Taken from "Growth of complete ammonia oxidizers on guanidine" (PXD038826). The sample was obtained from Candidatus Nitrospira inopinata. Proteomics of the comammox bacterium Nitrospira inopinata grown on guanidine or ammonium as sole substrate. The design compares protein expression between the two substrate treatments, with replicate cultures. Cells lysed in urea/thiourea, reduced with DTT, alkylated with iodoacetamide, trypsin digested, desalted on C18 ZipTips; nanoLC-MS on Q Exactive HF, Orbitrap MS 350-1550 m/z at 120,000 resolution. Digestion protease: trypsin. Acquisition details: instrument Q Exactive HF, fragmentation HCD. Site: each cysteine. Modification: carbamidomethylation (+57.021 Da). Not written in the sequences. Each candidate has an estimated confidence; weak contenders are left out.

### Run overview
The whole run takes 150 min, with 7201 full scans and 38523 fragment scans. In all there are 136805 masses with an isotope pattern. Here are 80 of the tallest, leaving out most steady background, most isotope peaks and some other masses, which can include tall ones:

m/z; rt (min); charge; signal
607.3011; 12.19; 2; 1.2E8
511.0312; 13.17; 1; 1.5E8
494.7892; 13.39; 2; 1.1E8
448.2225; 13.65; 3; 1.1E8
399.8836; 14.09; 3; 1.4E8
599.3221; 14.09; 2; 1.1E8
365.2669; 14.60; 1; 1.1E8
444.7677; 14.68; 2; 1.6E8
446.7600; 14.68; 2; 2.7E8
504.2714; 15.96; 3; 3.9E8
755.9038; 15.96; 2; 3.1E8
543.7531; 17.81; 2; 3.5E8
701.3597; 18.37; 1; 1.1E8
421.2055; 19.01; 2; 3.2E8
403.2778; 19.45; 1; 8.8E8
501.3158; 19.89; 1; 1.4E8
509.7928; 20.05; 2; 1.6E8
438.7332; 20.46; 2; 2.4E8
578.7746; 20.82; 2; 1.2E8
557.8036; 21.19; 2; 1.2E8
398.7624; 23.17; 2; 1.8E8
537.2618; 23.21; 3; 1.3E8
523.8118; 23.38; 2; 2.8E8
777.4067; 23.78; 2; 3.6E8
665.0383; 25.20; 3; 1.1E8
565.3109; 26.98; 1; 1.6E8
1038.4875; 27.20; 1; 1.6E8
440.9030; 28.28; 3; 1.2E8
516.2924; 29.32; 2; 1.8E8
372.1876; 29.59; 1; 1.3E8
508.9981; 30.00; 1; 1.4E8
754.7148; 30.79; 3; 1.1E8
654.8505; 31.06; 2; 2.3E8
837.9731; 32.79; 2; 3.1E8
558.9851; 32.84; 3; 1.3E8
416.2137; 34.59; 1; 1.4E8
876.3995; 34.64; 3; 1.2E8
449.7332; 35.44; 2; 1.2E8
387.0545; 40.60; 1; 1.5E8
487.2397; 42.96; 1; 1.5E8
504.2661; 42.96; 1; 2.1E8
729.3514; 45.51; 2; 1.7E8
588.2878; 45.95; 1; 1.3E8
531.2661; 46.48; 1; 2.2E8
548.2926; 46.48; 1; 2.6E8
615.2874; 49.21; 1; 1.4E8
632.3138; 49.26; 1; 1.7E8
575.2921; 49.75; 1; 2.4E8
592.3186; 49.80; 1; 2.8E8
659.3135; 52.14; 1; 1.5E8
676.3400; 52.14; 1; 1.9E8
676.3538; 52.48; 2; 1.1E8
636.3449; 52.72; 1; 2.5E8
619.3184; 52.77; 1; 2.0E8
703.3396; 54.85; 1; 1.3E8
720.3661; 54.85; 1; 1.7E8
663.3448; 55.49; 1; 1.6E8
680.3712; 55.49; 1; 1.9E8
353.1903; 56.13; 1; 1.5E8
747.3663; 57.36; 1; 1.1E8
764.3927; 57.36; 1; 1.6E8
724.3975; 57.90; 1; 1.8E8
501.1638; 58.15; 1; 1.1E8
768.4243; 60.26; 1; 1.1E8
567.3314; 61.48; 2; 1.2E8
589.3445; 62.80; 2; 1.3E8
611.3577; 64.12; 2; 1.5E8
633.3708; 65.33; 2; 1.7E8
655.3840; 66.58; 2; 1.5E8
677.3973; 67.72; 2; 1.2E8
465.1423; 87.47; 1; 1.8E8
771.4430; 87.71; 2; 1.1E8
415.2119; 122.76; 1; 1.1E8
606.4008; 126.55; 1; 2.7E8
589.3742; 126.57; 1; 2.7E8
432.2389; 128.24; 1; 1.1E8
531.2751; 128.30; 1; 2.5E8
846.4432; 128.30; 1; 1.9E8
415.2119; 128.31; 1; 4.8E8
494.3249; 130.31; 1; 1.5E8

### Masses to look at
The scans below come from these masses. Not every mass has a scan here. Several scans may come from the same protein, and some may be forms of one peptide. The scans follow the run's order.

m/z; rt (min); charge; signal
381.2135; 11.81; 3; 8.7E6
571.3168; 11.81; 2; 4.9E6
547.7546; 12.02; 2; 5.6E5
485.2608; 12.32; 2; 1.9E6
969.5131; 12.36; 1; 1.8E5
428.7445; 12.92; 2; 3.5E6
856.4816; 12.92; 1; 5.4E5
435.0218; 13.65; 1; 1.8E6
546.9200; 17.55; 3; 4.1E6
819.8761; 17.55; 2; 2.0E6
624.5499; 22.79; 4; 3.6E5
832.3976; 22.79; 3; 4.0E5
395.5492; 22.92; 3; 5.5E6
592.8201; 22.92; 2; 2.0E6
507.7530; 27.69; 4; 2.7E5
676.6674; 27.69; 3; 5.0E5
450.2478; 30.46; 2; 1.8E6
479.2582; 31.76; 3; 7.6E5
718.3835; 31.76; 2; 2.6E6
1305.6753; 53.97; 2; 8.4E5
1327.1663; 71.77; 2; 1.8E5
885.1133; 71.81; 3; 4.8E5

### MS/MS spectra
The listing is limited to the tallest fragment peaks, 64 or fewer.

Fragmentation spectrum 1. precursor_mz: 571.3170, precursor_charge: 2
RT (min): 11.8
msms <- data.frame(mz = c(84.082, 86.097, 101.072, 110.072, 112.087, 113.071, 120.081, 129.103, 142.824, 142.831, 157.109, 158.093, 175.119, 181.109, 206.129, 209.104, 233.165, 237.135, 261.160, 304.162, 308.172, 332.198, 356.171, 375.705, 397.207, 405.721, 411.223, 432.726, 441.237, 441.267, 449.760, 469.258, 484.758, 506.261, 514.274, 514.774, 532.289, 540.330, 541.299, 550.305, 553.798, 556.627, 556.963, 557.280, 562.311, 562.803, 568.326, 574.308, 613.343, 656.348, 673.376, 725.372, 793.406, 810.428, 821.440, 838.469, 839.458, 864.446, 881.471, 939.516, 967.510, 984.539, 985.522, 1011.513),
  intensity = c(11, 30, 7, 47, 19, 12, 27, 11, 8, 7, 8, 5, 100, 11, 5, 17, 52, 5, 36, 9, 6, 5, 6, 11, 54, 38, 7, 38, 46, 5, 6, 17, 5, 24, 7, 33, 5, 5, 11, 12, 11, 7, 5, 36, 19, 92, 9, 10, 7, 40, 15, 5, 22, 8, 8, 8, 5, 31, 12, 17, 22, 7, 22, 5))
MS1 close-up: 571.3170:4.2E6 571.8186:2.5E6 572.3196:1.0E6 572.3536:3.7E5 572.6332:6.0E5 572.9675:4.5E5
Sequence: LFAHVNRER, 99%
Assigned peaks:
- 175.119: y1
- 562.803: p-NH3(2+)
- 397.207: y6-NH3(2+)
- 233.165: a2
- 110.072: imm(H)
- 441.237: y7(2+)
- 656.348: y5-NH3
- 405.721: y6(2+)
- 432.726: y7-NH3(2+)
- 261.160: b2
- 557.280: y4-NH3
- 514.774: y8(2+)
- 864.446: y7-NH3
- 86.097: imm(L/I)
- 120.081: imm(F)
- 506.261: y8-NH3(2+)
- 793.406: y6-NH3
- 967.510: b8
- 112.087: imm(R-NH3)
- 562.311: p-H2O(2+)
- 209.104: internal AH
- 469.258: b4
- 939.516: a8
- 673.376: y5
- 881.471: y7
- 181.109: internal AH-CO
- 574.308: y4
- 304.162: y2
- 568.326: b5
- 821.440: b7-NH3
- 157.109: y1-H2O
- 810.428: y6
- 838.469: b7
- 411.223: b7-NH3(2+)
- 356.171: internal FAH
- 308.172: internal AHV
- 1011.513: y8-NH3
- 332.198: b3
- 158.093: y1-NH3
- 237.135: internal HV
- 540.330: a5

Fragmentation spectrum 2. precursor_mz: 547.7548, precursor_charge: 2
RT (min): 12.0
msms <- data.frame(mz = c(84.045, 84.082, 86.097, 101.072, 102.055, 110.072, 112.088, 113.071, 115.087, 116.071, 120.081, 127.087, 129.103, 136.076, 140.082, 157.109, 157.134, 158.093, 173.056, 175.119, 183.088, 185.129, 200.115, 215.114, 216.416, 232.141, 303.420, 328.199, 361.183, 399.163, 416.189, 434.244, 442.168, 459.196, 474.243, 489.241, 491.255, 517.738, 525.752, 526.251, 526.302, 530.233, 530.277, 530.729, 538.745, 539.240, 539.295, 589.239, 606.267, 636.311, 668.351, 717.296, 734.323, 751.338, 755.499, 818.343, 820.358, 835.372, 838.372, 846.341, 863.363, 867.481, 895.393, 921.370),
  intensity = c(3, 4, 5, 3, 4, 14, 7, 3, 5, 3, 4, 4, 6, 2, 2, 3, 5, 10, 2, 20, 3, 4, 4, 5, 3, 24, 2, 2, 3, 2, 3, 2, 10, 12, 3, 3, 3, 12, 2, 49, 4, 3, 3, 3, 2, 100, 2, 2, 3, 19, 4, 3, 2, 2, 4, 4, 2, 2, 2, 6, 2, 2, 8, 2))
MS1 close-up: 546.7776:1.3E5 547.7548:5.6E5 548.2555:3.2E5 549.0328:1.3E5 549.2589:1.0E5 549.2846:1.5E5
Sequence: (carb)-RGSDFQEGR, 85%
Assigned peaks:
- 539.240: p-NH3(2+)
- 232.141: y2
- 175.119: y1
- 636.311: y5
- 459.196: b4
- 442.168: b4-NH3
- 158.093: y1-NH3
- 895.393: y8
- 112.088: imm(R-NH3)
- 846.341: b7-NH3
- 215.114: y2-NH3
- 120.081: imm(F)
- 102.055: imm(E)
- 200.115: b1
- 84.045: imm(E-H2O)
- 489.241: y4
- 361.183: y3
- 606.267: b5
- 717.296: b6-NH3
- 157.109: y1-H2O
- 101.072: imm(Q)
- 751.338: y6
- 863.363: b7
- 820.358: y7-H2O
- 835.372: a7
- 734.323: b6
- 838.372: y7
- 589.239: b5-NH3
- 538.745: p-H2O(2+)

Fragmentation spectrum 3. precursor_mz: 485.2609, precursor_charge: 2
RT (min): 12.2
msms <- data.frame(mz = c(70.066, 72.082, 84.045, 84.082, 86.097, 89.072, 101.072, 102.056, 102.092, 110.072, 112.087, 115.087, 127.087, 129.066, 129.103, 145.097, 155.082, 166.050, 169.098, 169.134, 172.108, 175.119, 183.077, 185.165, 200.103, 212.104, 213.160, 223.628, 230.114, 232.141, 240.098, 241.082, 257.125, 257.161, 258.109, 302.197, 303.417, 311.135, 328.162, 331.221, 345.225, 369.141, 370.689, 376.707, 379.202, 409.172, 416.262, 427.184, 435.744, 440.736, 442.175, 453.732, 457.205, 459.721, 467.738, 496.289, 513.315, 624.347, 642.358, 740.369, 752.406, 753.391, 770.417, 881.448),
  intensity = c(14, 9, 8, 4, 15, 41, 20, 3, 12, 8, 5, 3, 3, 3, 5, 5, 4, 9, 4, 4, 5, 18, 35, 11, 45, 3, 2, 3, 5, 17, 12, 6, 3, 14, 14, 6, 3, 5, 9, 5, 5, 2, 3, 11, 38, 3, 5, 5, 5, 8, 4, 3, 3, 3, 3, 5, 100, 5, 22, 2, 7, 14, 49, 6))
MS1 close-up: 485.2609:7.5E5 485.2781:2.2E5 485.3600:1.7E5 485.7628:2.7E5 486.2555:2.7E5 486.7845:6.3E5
Sequence: AQQEPAIGR, 99%
Assigned peaks:
- 513.315: y5
- 770.417: y7
- 200.103: b2
- 183.077: b2-NH3
- 642.358: y6
- 101.072: imm(Q)
- 175.119: y1
- 232.141: y2
- 86.097: imm(L/I)
- 70.066: imm(P)
- 257.161: y5(2+)
- 258.109: internal QE
- 753.391: y7-NH3
- 240.098: internal QE-H2O
- 376.707: y7-H2O(2+)
- 328.162: b3
- 440.736: y8-H2O(2+)
- 84.045: imm(E-H2O)
- 752.406: y7-H2O
- 881.448: y8-NH3
- 230.114: internal QE-CO
- 496.289: y5-NH3
- 345.225: y3
- 172.108: a2
- 112.087: imm(R-NH3)
- 624.347: y6-H2O
- 416.262: y4
- 311.135: b3-NH3
- 169.098: internal PA
- 457.205: b4
- 102.056: imm(E)
- 257.125: internal QQ

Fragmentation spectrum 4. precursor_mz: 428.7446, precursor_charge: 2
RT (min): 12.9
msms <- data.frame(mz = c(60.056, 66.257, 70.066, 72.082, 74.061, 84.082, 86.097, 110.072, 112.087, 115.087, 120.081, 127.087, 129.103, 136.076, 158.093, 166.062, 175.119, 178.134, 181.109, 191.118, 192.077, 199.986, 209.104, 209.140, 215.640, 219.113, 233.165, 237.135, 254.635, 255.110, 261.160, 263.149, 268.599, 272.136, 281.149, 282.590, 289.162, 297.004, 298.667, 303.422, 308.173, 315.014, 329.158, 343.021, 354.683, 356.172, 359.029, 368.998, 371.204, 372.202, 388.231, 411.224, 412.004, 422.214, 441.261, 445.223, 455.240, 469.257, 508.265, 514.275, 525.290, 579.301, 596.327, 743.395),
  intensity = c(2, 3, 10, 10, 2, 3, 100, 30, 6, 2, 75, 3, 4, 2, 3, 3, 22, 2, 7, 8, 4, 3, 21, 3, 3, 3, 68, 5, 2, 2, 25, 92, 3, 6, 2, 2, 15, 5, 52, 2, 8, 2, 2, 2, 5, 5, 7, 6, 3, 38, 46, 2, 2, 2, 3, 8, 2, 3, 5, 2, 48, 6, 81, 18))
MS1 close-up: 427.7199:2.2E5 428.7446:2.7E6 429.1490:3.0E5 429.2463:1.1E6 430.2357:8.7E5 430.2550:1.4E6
Compared with scan 1, the neutral mass is about 285.14 Da lighter. Shared peaks include scan 1's b2, b4 and y1. Moved by the same mass, divided by the ion's charge: that scan's y4 to 289.162 (y2 here), y5 to 388.231 (y3 here), y6 to 525.290 (y4 here), y6(2+) to 263.149 (y4(2+) here), y7 to 596.327 (y5 here).
Sequence: LFAHVNR, 99%
Assigned peaks:
- 86.097: imm(L/I)
- 263.149: y4(2+)
- 596.327: y5
- 120.081: imm(F)
- 233.165: a2
- 298.667: y5(2+)
- 525.290: y4
- 388.231: y3
- 372.202: y6(2+)
- 110.072: imm(H)
- 261.160: b2
- 175.119: y1
- 209.104: internal AH
- 743.395: y6
- 289.162: y2
- 72.082: imm(V)
- 191.118: internal FA-CO
- 308.173: internal AHV
- 181.109: internal AH-CO
- 272.136: y2-NH3
- 579.301: y5-NH3
- 112.087: imm(R-NH3)
- 356.172: internal FAH
- 508.265: y4-NH3
- 237.135: internal HV
- 371.204: y3-NH3
- 469.257: b4
- 219.113: internal FA
- 441.261: a4
- 158.093: y1-NH3
- 209.140: internal HV-CO
- 455.240: internal FAHV
- 422.214: internal AHVN
- 254.635: y4-NH3(2+)

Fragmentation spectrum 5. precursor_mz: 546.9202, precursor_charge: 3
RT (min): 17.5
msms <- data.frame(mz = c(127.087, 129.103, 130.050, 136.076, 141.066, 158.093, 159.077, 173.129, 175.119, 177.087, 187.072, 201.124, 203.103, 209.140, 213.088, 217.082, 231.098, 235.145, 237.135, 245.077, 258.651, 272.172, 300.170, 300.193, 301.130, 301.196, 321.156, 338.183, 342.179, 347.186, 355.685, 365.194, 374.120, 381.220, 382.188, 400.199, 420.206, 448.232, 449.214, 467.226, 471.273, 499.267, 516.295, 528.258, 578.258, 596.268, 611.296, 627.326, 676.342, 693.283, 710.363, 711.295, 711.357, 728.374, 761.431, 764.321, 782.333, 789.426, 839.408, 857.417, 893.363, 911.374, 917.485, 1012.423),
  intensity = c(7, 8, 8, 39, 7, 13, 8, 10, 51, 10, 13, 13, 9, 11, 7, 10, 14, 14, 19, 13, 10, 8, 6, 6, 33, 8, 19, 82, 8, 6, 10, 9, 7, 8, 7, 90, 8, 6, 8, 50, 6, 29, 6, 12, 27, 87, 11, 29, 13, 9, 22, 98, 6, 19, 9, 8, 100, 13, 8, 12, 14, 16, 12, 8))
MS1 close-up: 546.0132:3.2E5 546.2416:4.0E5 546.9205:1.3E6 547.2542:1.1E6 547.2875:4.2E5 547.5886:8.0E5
Sequence: VYHVQTEADEEYR, 99%
Assigned peaks:
- 782.333: y6
- 711.295: y5
- 400.199: b3
- 596.268: y4
- 338.183: y2
- 175.119: y1
- 467.226: y3
- 136.076: imm(Y)
- 301.130: internal YH
- 627.326: b5
- 499.267: b4
- 578.258: y4-H2O
- 710.363: b6-H2O
- 237.135: internal HV
- 728.374: b6
- 321.156: y2-NH3
- 911.374: y7
- 231.098: internal TE
- 235.145: a2
- 893.363: y7-H2O
- 158.093: y1-NH3
- 187.072: internal AD
- 245.077: internal DE
- 857.417: b7
- 528.258: internal YHVQ
- 209.140: internal HV-CO
- 217.082: internal DE-CO
- 355.685: b6-H2O(2+)
- 203.103: internal TE-CO
- 365.194: internal HVQ
- 693.283: y5-H2O
- 449.214: y3-H2O
- 159.077: internal AD-CO
- 839.408: b7-H2O
- 764.321: y6-H2O
- 1012.423: y8
- 420.206: b7-H2O(2+)
- 213.088: internal TE-H2O
- 382.188: b3-H2O
- 374.120: internal DEE
- 471.273: a4

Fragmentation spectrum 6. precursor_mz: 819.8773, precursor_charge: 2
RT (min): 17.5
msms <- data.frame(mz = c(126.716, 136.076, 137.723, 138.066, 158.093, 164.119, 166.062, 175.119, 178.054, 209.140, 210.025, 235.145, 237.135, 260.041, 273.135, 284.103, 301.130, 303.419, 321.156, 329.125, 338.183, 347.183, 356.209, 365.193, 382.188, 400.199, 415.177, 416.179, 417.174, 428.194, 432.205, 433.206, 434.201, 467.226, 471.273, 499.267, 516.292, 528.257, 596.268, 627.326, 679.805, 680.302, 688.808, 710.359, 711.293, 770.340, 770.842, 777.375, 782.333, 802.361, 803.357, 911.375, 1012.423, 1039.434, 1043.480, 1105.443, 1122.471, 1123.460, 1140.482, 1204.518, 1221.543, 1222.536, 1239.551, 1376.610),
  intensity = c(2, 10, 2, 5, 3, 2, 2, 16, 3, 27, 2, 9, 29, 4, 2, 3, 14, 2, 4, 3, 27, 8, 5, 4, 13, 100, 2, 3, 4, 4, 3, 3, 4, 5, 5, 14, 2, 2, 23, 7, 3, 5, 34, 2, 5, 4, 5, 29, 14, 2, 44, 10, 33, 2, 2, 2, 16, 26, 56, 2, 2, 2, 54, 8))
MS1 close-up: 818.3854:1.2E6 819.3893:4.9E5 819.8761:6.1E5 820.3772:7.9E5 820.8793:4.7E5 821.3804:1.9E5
The same neutral mass as scan 5, in a different charge state and at about the same time. Recurring here: that scan's y1, y2, y3, y4, y5, y6, y7 and y8.
Sequence: VYHVQTEADEEYR, 99%
Assigned peaks:
- 400.199: b3
- 1140.482: y9
- 1239.551: y10
- 688.808: y11(2+)
- 1012.423: y8
- 237.135: internal HV
- 338.183: y2
- 209.140: internal HV-CO
- 1123.460: y9-NH3
- 596.268: y4
- 1122.471: y9-H2O
- 175.119: y1
- 301.130: internal YH
- 782.333: y6
- 499.267: b4
- 382.188: b3-H2O
- 136.076: imm(Y)
- 911.375: y7
- 235.145: a2
- 1376.610: y11
- 627.326: b5
- 471.273: a4
- 467.226: y3
- 770.842: y12(2+) 13C
- 680.302: y11-NH3(2+)
- 711.293: y5
- 321.156: y2-NH3
- 770.340: y12(2+)
- 365.193: internal HVQ
- 679.805: y11-H2O(2+)
- 158.093: y1-NH3
- 1222.536: y10-H2O 13C
- 273.135: internal YH-CO
- 710.359: b6-H2O
- 528.257: internal YHVQ
- 1043.480: b9
- 1221.543: y10-H2O

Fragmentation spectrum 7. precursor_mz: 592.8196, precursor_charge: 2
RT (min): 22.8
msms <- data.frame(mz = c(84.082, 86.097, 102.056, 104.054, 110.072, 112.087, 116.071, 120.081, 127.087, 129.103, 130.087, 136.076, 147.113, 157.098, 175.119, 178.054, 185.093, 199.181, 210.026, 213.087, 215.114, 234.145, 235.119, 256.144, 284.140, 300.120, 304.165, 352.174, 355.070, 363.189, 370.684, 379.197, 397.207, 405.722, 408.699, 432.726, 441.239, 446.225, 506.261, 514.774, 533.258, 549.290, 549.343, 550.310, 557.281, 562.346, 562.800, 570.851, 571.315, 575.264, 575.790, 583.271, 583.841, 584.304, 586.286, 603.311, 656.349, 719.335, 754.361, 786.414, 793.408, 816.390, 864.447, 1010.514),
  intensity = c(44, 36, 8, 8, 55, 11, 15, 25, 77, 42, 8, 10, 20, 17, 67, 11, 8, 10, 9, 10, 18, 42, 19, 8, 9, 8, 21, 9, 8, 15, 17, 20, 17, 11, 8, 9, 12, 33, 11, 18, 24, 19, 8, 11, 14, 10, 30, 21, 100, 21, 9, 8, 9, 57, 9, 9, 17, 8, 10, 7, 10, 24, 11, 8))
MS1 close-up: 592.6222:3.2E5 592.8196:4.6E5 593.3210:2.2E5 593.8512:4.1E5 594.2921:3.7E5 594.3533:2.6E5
Against scan 1, the neutral mass is about 43.01 Da heavier. The peaks in common include scan 1's y1, y6(2+) and y8(2+). Shifted by that mass: that scan's b2 to 304.165, b8 to 1010.514.
Sequence: (carb)-LFAHVNRER, 85%
Assigned peaks:
- 175.119: y1
- 584.304: p-NH3(2+)
- 110.072: imm(H)
- 129.103: a1
- 86.097: imm(L/I)
- 120.081: imm(F)
- 304.165: b2
- 514.774: y8(2+)
- 157.098: b1
- 656.349: y5-NH3
- 397.207: y6-NH3(2+)
- 363.189: b6(2+)
- 557.281: y4-NH3
- 441.239: b7(2+)
- 112.087: imm(R-NH3)
- 864.447: b7-NH3
- 506.261: y8-NH3(2+)
- 405.722: y6(2+)
- 793.408: y6-NH3
- 432.726: b7-NH3(2+)
- 1010.514: b8
- 102.056: imm(E)

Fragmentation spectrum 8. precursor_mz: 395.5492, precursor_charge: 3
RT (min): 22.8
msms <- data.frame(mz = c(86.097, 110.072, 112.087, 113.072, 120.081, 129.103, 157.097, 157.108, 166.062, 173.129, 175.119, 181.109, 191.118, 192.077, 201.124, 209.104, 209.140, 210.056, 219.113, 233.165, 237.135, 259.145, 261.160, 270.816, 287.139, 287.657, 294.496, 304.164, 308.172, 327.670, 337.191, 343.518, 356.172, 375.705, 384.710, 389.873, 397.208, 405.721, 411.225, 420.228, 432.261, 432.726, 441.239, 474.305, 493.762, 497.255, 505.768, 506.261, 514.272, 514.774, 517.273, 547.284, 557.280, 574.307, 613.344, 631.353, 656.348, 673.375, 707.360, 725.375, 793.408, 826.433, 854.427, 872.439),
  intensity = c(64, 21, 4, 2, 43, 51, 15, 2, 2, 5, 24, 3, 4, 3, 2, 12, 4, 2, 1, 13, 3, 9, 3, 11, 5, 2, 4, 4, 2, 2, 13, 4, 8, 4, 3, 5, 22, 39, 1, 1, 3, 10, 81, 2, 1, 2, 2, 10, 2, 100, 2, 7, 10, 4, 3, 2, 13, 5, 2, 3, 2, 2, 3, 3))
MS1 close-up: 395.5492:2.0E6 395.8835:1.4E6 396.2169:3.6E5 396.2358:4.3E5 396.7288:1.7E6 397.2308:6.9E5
Same neutral mass as scan 7, at another charge and at about the same time. Shared peaks include scan 7's b1, b2, b7(2+), y1, y6(2+) and y8(2+).
Sequence: (carb)-LFAHVNRER, 90%
Assigned peaks:
- 514.774: y8(2+)
- 441.239: b7(2+)
- 86.097: imm(L/I)
- 129.103: a1
- 120.081: imm(F)
- 405.721: y6(2+)
- 175.119: y1
- 397.208: y6-NH3(2+)
- 110.072: imm(H)
- 157.097: b1
- 656.348: y5-NH3
- 337.191: y5(2+)
- 209.104: internal AH
- 270.816: y6(3+)
- 506.261: y8-NH3(2+)
- 432.726: b7-NH3(2+)
- 557.280: y4-NH3
- 356.172: internal FAH
- 287.139: y2-NH3
- 389.873: p-NH3(3+)
- 673.375: y5
- 294.496: y7(3+)
- 112.087: imm(R-NH3)
- 304.164: b2
- 343.518: y8(3+)
- 191.118: internal FA-CO
- 209.140: internal HV-CO
- 574.307: y4
- 181.109: internal AH-CO
- 237.135: internal HV
- 725.375: b6
- 505.768: b8(2+)
- 793.408: y6-NH3
- 308.172: internal AHV
- 287.657: y4(2+)
- 707.360: b6-H2O
- 497.255: b8-NH3(2+)
- 157.108: y1-H2O
- 219.113: internal FA

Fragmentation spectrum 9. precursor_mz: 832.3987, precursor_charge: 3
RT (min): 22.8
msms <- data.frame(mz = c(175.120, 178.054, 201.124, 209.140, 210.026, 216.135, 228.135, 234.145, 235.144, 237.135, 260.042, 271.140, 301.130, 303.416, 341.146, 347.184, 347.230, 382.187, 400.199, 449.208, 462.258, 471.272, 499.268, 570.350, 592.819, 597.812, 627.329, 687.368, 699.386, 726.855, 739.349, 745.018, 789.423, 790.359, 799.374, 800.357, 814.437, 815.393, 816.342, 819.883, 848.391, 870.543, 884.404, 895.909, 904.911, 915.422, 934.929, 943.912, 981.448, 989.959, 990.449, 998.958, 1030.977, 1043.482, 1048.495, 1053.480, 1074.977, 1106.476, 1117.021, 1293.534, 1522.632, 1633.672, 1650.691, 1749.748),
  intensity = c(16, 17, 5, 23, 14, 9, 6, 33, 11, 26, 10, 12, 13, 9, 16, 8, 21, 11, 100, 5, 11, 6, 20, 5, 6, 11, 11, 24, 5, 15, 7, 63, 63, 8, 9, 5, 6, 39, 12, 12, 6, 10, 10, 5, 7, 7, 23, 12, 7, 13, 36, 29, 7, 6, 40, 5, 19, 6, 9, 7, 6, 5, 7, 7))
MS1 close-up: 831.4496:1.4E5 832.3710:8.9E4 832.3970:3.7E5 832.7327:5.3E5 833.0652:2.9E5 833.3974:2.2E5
Relative to scan 6, the neutral mass is about 856.43 Da heavier. The peaks in common include scan 6's b3, b4, b5 and b9. Shifted by that mass, divided by the ion's charge: scan 6's y11(2+) to 1117.021 (y19(2+) here).
Sequence: VYHVQTEADEEYRSTPQDLSK, 99%
Assigned peaks:
- 400.199: b3
- 745.018: y19(3+)
- 1048.495: y18(2+)
- 990.449: y17-NH3(2+)
- 234.145: y2
- 998.958: y17(2+)
- 237.135: internal HV
- 687.368: y6
- 209.140: internal HV-CO
- 934.929: y16(2+)
- 347.230: y3
- 499.268: b4
- 1074.977: b18(2+)
- 341.146: internal PQD
- 726.855: y12(2+)
- 989.959: y17-H2O(2+)
- 301.130: internal YH
- 819.883: y14(2+)
- 235.144: a2
- 627.329: b5
- 382.187: b3-H2O
- 597.812: y10(2+)
- 462.258: y4
- 884.404: y15(2+)
- 799.374: y20(3+)
- 216.135: y2-H2O
- 1117.021: y19(2+)
- 904.911: b15(2+)
- 471.272: a4
- 1043.482: b9
- 228.135: internal VQ
- 201.124: internal LS
- 895.909: b15-H2O(2+)

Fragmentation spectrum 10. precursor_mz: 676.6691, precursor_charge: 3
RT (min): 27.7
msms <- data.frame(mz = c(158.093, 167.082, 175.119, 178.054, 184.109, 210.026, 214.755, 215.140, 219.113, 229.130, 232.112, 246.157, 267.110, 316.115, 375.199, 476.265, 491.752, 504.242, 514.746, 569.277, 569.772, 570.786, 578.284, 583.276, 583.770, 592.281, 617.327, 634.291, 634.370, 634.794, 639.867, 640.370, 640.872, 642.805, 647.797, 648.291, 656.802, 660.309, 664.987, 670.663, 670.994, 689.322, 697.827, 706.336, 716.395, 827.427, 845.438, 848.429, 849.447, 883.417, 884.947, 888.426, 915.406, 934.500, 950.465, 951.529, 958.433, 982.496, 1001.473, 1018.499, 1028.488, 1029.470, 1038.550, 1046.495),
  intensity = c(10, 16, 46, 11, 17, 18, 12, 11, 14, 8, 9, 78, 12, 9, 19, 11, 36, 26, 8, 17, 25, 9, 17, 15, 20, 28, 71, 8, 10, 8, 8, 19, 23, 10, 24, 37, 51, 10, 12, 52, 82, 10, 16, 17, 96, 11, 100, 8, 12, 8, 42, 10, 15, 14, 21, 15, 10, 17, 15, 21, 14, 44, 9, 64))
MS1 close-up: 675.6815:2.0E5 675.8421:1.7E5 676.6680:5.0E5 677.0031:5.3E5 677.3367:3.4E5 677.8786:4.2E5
Sequence: QMTERLESAHEVLEEAR, 99%
Assigned peaks:
- 845.438: y7
- 716.395: y6
- 670.994: p-NH3(3+)
- 246.157: y2
- 617.327: y5
- 1046.495: b9
- 670.663: p-H2O(3+)
- 656.802: b11(2+)
- 175.119: y1
- 1029.470: b9-NH3
- 884.947: y15(2+)
- 648.291: b11-NH3(2+)
- 491.752: y8(2+)
- 592.281: b10(2+)
- 504.242: y4
- 647.797: b11-H2O(2+)
- 1018.499: a9
- 950.465: y16(2+)
- 583.770: b10-NH3(2+)
- 375.199: y3
- 982.496: y8
- 706.336: b12(2+)
- 697.827: b12-NH3(2+)
- 583.276: b10-H2O(2+)
- 1028.488: b9-H2O
- 267.110: internal HE
- 827.427: y7-H2O
- 888.426: b7
- 958.433: b8-NH3
- 158.093: y1-NH3
- 570.786: y10(2+)
- 232.112: a2
- 883.417: b15-NH3(2+)
- 514.746: b9-H2O(2+)
- 229.130: y2-NH3

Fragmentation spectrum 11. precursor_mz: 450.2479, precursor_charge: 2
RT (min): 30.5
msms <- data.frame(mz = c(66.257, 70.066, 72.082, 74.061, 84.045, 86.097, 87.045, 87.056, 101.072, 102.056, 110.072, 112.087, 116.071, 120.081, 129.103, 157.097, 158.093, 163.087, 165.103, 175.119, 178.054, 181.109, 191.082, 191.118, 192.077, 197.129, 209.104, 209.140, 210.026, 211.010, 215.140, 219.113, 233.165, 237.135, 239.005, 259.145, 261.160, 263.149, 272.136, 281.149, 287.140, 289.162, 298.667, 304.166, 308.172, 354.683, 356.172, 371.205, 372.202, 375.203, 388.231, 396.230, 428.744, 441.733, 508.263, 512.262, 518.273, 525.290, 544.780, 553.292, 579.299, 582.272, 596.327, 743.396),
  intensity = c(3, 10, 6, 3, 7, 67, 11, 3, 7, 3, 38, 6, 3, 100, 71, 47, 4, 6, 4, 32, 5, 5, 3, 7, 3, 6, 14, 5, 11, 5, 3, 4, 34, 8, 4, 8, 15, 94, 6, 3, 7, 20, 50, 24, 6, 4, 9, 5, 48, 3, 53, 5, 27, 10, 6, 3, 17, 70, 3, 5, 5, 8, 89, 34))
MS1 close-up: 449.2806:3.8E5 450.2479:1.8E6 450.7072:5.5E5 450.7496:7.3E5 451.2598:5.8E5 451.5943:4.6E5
Against scan 4, the neutral mass is about 43.01 Da heavier. The peaks in common include scan 4's y2, y3, y4, y4(2+), y5, y5(2+), y6 and y6(2+). Shifted by that mass: scan 4's b2 to 304.166, b4 to 512.262.
Sequence: (carb)-LFAHVNR, 90%
Assigned peaks:
- 120.081: imm(F)
- 263.149: y4(2+)
- 596.327: y5
- 129.103: a1
- 525.290: y4
- 86.097: imm(L/I)
- 388.231: y3
- 298.667: y5(2+)
- 372.202: y6(2+)
- 157.097: b1
- 110.072: imm(H)
- 743.396: y6
- 175.119: y1
- 304.166: b2
- 289.162: y2
- 209.104: internal AH
- 441.733: p-NH3(2+)
- 356.172: internal FAH
- 237.135: internal HV
- 191.118: internal FA-CO
- 308.172: internal AHV
- 508.263: y4-NH3
- 72.082: imm(V)
- 112.087: imm(R-NH3)
- 272.136: y2-NH3
- 209.140: internal HV-CO
- 579.299: y5-NH3
- 371.205: y3-NH3
- 181.109: internal AH-CO
- 158.093: y1-NH3
- 219.113: internal FA
- 375.203: b3
- 87.056: imm(N)
- 512.262: b4

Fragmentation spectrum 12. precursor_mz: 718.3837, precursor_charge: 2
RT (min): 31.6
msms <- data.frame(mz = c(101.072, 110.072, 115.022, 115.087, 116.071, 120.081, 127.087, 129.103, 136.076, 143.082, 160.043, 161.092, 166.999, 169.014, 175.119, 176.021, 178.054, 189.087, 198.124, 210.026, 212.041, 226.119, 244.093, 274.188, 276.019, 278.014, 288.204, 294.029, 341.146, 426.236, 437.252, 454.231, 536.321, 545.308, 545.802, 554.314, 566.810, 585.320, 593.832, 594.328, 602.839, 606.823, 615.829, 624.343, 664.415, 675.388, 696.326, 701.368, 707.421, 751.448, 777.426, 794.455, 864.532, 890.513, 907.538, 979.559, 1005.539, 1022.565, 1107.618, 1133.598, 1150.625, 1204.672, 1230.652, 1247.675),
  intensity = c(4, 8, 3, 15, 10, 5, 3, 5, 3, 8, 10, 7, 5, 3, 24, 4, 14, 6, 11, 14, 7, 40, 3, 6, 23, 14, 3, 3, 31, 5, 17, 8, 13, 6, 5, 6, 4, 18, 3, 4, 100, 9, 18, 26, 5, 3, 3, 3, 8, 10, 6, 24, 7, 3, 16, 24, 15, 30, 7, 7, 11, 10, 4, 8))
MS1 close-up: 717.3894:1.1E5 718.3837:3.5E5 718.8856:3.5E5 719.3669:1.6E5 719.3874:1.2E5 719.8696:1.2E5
Sequence: STPQDLSK(carb)VYVR, 90%
Assigned peaks:
- 341.146: internal PQD
- 1022.565: y8
- 624.343: y10(2+)
- 794.455: y6
- 175.119: y1
- 615.829: y10-NH3(2+)
- 437.252: y3
- 907.538: y7
- 1005.539: y8-NH3
- 536.321: y4
- 1150.625: y9
- 454.231: internal PQDL
- 1247.675: y10
- 707.421: y5
- 1133.598: y9-NH3
- 161.092: a2
- 189.087: b2
- 777.426: y6-NH3
- 274.188: y2
- 1230.652: y10-NH3
- 101.072: imm(Q)
- 566.810: y9-H2O(2+)
- 136.076: imm(Y)
- 890.513: y7-NH3

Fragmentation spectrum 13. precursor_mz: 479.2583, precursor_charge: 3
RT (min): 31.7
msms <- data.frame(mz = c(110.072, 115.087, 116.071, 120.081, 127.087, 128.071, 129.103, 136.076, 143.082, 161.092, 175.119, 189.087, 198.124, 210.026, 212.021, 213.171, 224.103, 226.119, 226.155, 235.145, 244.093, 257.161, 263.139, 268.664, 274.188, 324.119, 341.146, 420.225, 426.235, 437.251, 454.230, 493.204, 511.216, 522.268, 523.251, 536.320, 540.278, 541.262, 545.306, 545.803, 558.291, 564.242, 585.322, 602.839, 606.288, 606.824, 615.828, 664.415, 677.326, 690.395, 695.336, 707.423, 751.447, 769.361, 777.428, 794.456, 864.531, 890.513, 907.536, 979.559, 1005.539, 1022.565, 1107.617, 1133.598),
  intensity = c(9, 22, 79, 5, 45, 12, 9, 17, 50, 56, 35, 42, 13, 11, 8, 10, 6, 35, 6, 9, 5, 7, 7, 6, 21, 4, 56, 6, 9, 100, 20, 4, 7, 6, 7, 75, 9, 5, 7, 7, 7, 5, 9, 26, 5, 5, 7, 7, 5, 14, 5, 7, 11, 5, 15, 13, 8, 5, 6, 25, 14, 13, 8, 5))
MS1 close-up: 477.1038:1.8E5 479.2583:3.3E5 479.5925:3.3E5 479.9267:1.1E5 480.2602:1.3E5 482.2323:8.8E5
Same neutral mass as scan 12, at another charge and at about the same time. Recurring here: that scan's y1, y2, y3, y4, y5, y6, y7 and y8.
Sequence: STPQDLSK(carb)VYVR, 90%
Assigned peaks:
- 437.251: y3
- 536.320: y4
- 341.146: internal PQD
- 161.092: a2
- 189.087: b2
- 226.119: internal PQ
- 175.119: y1
- 274.188: y2
- 454.230: internal PQDL
- 136.076: imm(Y)
- 777.428: y6-NH3
- 1005.539: y8-NH3
- 690.395: y5-NH3
- 794.456: y6
- 1022.565: y8
- 198.124: internal PQ-CO
- 235.145: internal VY-CO
- 263.139: internal VY
- 257.161: y2-NH3
- 615.828: y10-NH3(2+)
- 511.216: b5-H2O
- 707.423: y5
- 268.664: y4(2+)
- 907.536: y7
- 420.225: y3-NH3
- 541.262: internal PQDLS
- 244.093: internal QD
- 1133.598: y9-NH3
- 890.513: y7-NH3

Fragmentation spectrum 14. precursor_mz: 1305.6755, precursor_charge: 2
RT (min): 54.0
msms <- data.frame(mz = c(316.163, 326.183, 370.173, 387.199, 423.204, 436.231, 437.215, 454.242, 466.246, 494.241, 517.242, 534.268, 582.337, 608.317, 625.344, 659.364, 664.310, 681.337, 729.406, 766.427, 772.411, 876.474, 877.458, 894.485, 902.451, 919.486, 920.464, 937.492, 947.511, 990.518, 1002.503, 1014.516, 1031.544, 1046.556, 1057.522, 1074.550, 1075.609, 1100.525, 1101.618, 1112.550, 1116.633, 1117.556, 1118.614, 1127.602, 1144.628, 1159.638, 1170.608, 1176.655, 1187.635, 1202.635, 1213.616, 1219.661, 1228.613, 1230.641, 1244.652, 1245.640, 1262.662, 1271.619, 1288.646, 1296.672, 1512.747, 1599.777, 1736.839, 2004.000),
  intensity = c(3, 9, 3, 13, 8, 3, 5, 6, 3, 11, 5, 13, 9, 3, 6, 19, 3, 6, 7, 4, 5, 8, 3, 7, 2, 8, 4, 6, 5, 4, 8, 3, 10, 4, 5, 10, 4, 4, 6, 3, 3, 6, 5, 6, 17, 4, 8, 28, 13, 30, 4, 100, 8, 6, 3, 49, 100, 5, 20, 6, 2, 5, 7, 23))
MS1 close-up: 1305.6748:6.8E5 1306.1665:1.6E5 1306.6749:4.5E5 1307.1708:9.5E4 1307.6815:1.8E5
Sequence: FFQAIPAVHSTDALSGQNFVFGTR, 85%
Assigned peaks:
- 2004.000: y19
- 494.241: b4
- 423.204: b3
- 1002.503: y19(2+)
- 1736.839: y16
- 1296.672: y12
- 1057.522: b20-NH3(2+)
- 1599.777: y15
- 1112.550: y10
- 316.163: y3-NH3
- 466.246: a4
- 1512.747: y14

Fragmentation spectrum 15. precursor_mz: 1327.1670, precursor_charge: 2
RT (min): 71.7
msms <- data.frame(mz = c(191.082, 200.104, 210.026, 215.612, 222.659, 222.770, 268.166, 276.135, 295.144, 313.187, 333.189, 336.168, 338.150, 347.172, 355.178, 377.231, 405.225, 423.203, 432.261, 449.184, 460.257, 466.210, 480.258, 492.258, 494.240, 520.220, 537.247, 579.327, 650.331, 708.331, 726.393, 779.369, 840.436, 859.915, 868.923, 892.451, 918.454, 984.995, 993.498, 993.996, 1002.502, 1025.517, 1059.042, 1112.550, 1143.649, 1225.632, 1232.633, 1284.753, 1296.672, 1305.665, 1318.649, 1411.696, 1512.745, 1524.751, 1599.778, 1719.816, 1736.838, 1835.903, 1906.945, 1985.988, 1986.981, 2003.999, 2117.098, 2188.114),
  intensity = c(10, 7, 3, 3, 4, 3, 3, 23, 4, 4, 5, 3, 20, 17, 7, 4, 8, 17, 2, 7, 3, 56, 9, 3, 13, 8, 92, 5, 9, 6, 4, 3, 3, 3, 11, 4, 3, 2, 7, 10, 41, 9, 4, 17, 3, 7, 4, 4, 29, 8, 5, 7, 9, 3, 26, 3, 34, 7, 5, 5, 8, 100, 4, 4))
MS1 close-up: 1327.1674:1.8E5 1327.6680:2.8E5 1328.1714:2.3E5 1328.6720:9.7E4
Relative to scan 14, the neutral mass is about 42.98 Da heavier. The peaks in common include scan 14's y10, y12, y14, y15, y16, y19 and y19(2+).
Sequence: (carb)-FFQAIPAVHSTDALSGQNFVFGTR, 90%
Assigned peaks:
- 2003.999: y19
- 537.247: b4
- 466.210: b3
- 1002.502: y19(2+)
- 1736.838: y16
- 1296.672: y12
- 1599.778: y15
- 276.135: internal FQ
- 338.150: b2
- 347.172: internal FQA
- 1112.550: y10
- 868.923: y16(2+)
- 191.082: b1
- 993.996: y19-NH3(2+)
- 1512.745: y14
- 480.258: y4
- 1025.517: y9
- 650.331: b5
- 1986.981: y19-NH3
- 405.225: internal PAVH
- 520.220: b4-NH3
- 1835.903: y17
- 200.104: internal QA
- 449.184: b3-NH3
- 1225.632: y11
- 1411.696: y13
- 993.498: y19-H2O(2+)
- 1985.988: y19-H2O
- 333.189: y3
- 1906.945: y18
- 579.327: y5
- 1318.649: p-NH3(2+)
- 1059.042: y20(2+)
- 2117.098: y20
- 313.187: internal QAI
- 2188.114: y21
- 726.393: y6
- 859.915: y16-H2O(2+)
- 840.436: y7
- 460.257: internal FQAI
- 918.454: y17(2+)
- 1524.751: b14-NH3
- 1719.816: y16-NH3
- 492.258: internal PAVHS
- 268.166: internal PAV

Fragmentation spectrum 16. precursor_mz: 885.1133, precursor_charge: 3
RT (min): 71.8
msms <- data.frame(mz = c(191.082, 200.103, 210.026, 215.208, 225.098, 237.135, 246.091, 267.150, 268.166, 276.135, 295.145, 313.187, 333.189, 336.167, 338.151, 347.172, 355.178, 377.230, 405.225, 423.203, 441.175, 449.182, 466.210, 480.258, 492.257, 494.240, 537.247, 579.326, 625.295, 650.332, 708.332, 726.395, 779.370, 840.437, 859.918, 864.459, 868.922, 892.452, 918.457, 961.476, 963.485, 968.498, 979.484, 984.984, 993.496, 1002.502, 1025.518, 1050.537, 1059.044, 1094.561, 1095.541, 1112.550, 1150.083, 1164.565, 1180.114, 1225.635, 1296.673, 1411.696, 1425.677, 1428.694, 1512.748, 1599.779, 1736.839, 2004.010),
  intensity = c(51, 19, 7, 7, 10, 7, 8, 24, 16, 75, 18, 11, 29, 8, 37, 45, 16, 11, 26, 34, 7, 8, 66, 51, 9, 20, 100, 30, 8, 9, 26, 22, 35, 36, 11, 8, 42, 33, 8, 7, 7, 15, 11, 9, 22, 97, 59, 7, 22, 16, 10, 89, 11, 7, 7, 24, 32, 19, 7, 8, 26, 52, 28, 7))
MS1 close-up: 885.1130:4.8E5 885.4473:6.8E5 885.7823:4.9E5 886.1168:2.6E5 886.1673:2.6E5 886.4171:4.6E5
Same neutral mass as scan 15, at another charge and at about the same time. Recurring here: that scan's y14, y15, y16, y16(2+), y17(2+), y19, y19(2+) and y20(2+).
Sequence: (carb)-FFQAIPAVHSTDALSGQNFVFGTR, 85%
Assigned peaks:
- 537.247: b4
- 1002.502: y19(2+)
- 1112.550: y10
- 276.135: internal FQ
- 466.210: b3
- 1025.518: y9
- 1599.779: y15
- 191.082: b1
- 480.258: y4
- 347.172: internal FQA
- 868.922: y16(2+)
- 338.151: b2
- 840.437: y7
- 1296.673: y12
- 579.326: y5
- 333.189: y3
- 1736.839: y16
- 405.225: internal PAVH
- 1512.748: y14
- 1225.635: y11
- 726.395: y6
- 993.496: y19-H2O(2+)
- 1059.044: y20(2+)
- 1411.696: y13
- 200.103: internal QA
- 1094.561: y21(2+)
- 268.166: internal PAV
- 968.498: y8
- 313.187: internal QAI
- 1150.083: y22-NH3(2+)
- 859.918: y16-H2O(2+)
- 225.098: internal HS
- 492.257: internal PAVHS
- 650.332: b5
- 1428.694: b13
- 449.182: b3-NH3
- 918.457: y17(2+)
- 441.175: internal HSTD
- 2004.010: y19
- 237.135: internal VH
- 1050.537: y20-NH3(2+)

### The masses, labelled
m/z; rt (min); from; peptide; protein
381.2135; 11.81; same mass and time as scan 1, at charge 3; LFAHVNRER; acrB
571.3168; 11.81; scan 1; LFAHVNRER; acrB
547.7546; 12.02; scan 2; (carb)-RGSDFQEGR; Uncharacterized protein (A0A0S4KYY2)
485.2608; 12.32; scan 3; AQQEPAIGR; acrB
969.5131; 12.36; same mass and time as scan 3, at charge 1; AQQEPAIGR; acrB
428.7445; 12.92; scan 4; LFAHVNR; acrB
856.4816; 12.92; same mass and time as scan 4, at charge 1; LFAHVNR; acrB
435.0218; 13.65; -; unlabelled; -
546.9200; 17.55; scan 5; VYHVQTEADEEYR; acrB
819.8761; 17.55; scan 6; VYHVQTEADEEYR; acrB
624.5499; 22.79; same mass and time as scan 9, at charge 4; VYHVQTEADEEYRSTPQDLSK; acrB
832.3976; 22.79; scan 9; VYHVQTEADEEYRSTPQDLSK; acrB
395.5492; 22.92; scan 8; (carb)-LFAHVNRER; acrB
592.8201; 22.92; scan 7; (carb)-LFAHVNRER; acrB
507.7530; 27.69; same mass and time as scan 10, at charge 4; QMTERLESAHEVLEEAR; Uncharacterized protein (A0A0S4KYY2)
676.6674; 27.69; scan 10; QMTERLESAHEVLEEAR; Uncharacterized protein (A0A0S4KYY2)
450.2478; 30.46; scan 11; (carb)-LFAHVNR; acrB
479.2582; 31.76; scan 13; STPQDLSK(carb)VYVR; acrB
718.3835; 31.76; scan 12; STPQDLSK(carb)VYVR; acrB
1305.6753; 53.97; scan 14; FFQAIPAVHSTDALSGQNFVFGTR; acrB
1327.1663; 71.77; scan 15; (carb)-FFQAIPAVHSTDALSGQNFVFGTR; acrB
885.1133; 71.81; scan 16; (carb)-FFQAIPAVHSTDALSGQNFVFGTR; acrB

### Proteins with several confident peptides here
- Scans 1, 3, 4, 5, 6, 7, 8, 9, 11, 12, 13, 14, 15 and 16: 7 peptides of Multidrug efflux system protein (acrB, A0A0S4KMK0, Candidatus Nitrospira). These scans cover residues 594-617, 703-711, 723-731 and 764-788 of its 1049 residues.
- Scans 2 and 10: 2 peptides of Uncharacterized protein (NITINOP_2616, A0A0S4KYY2, Candidatus Nitrospira). These scans cover residues 101-117 and 212-220 of its 337 residues.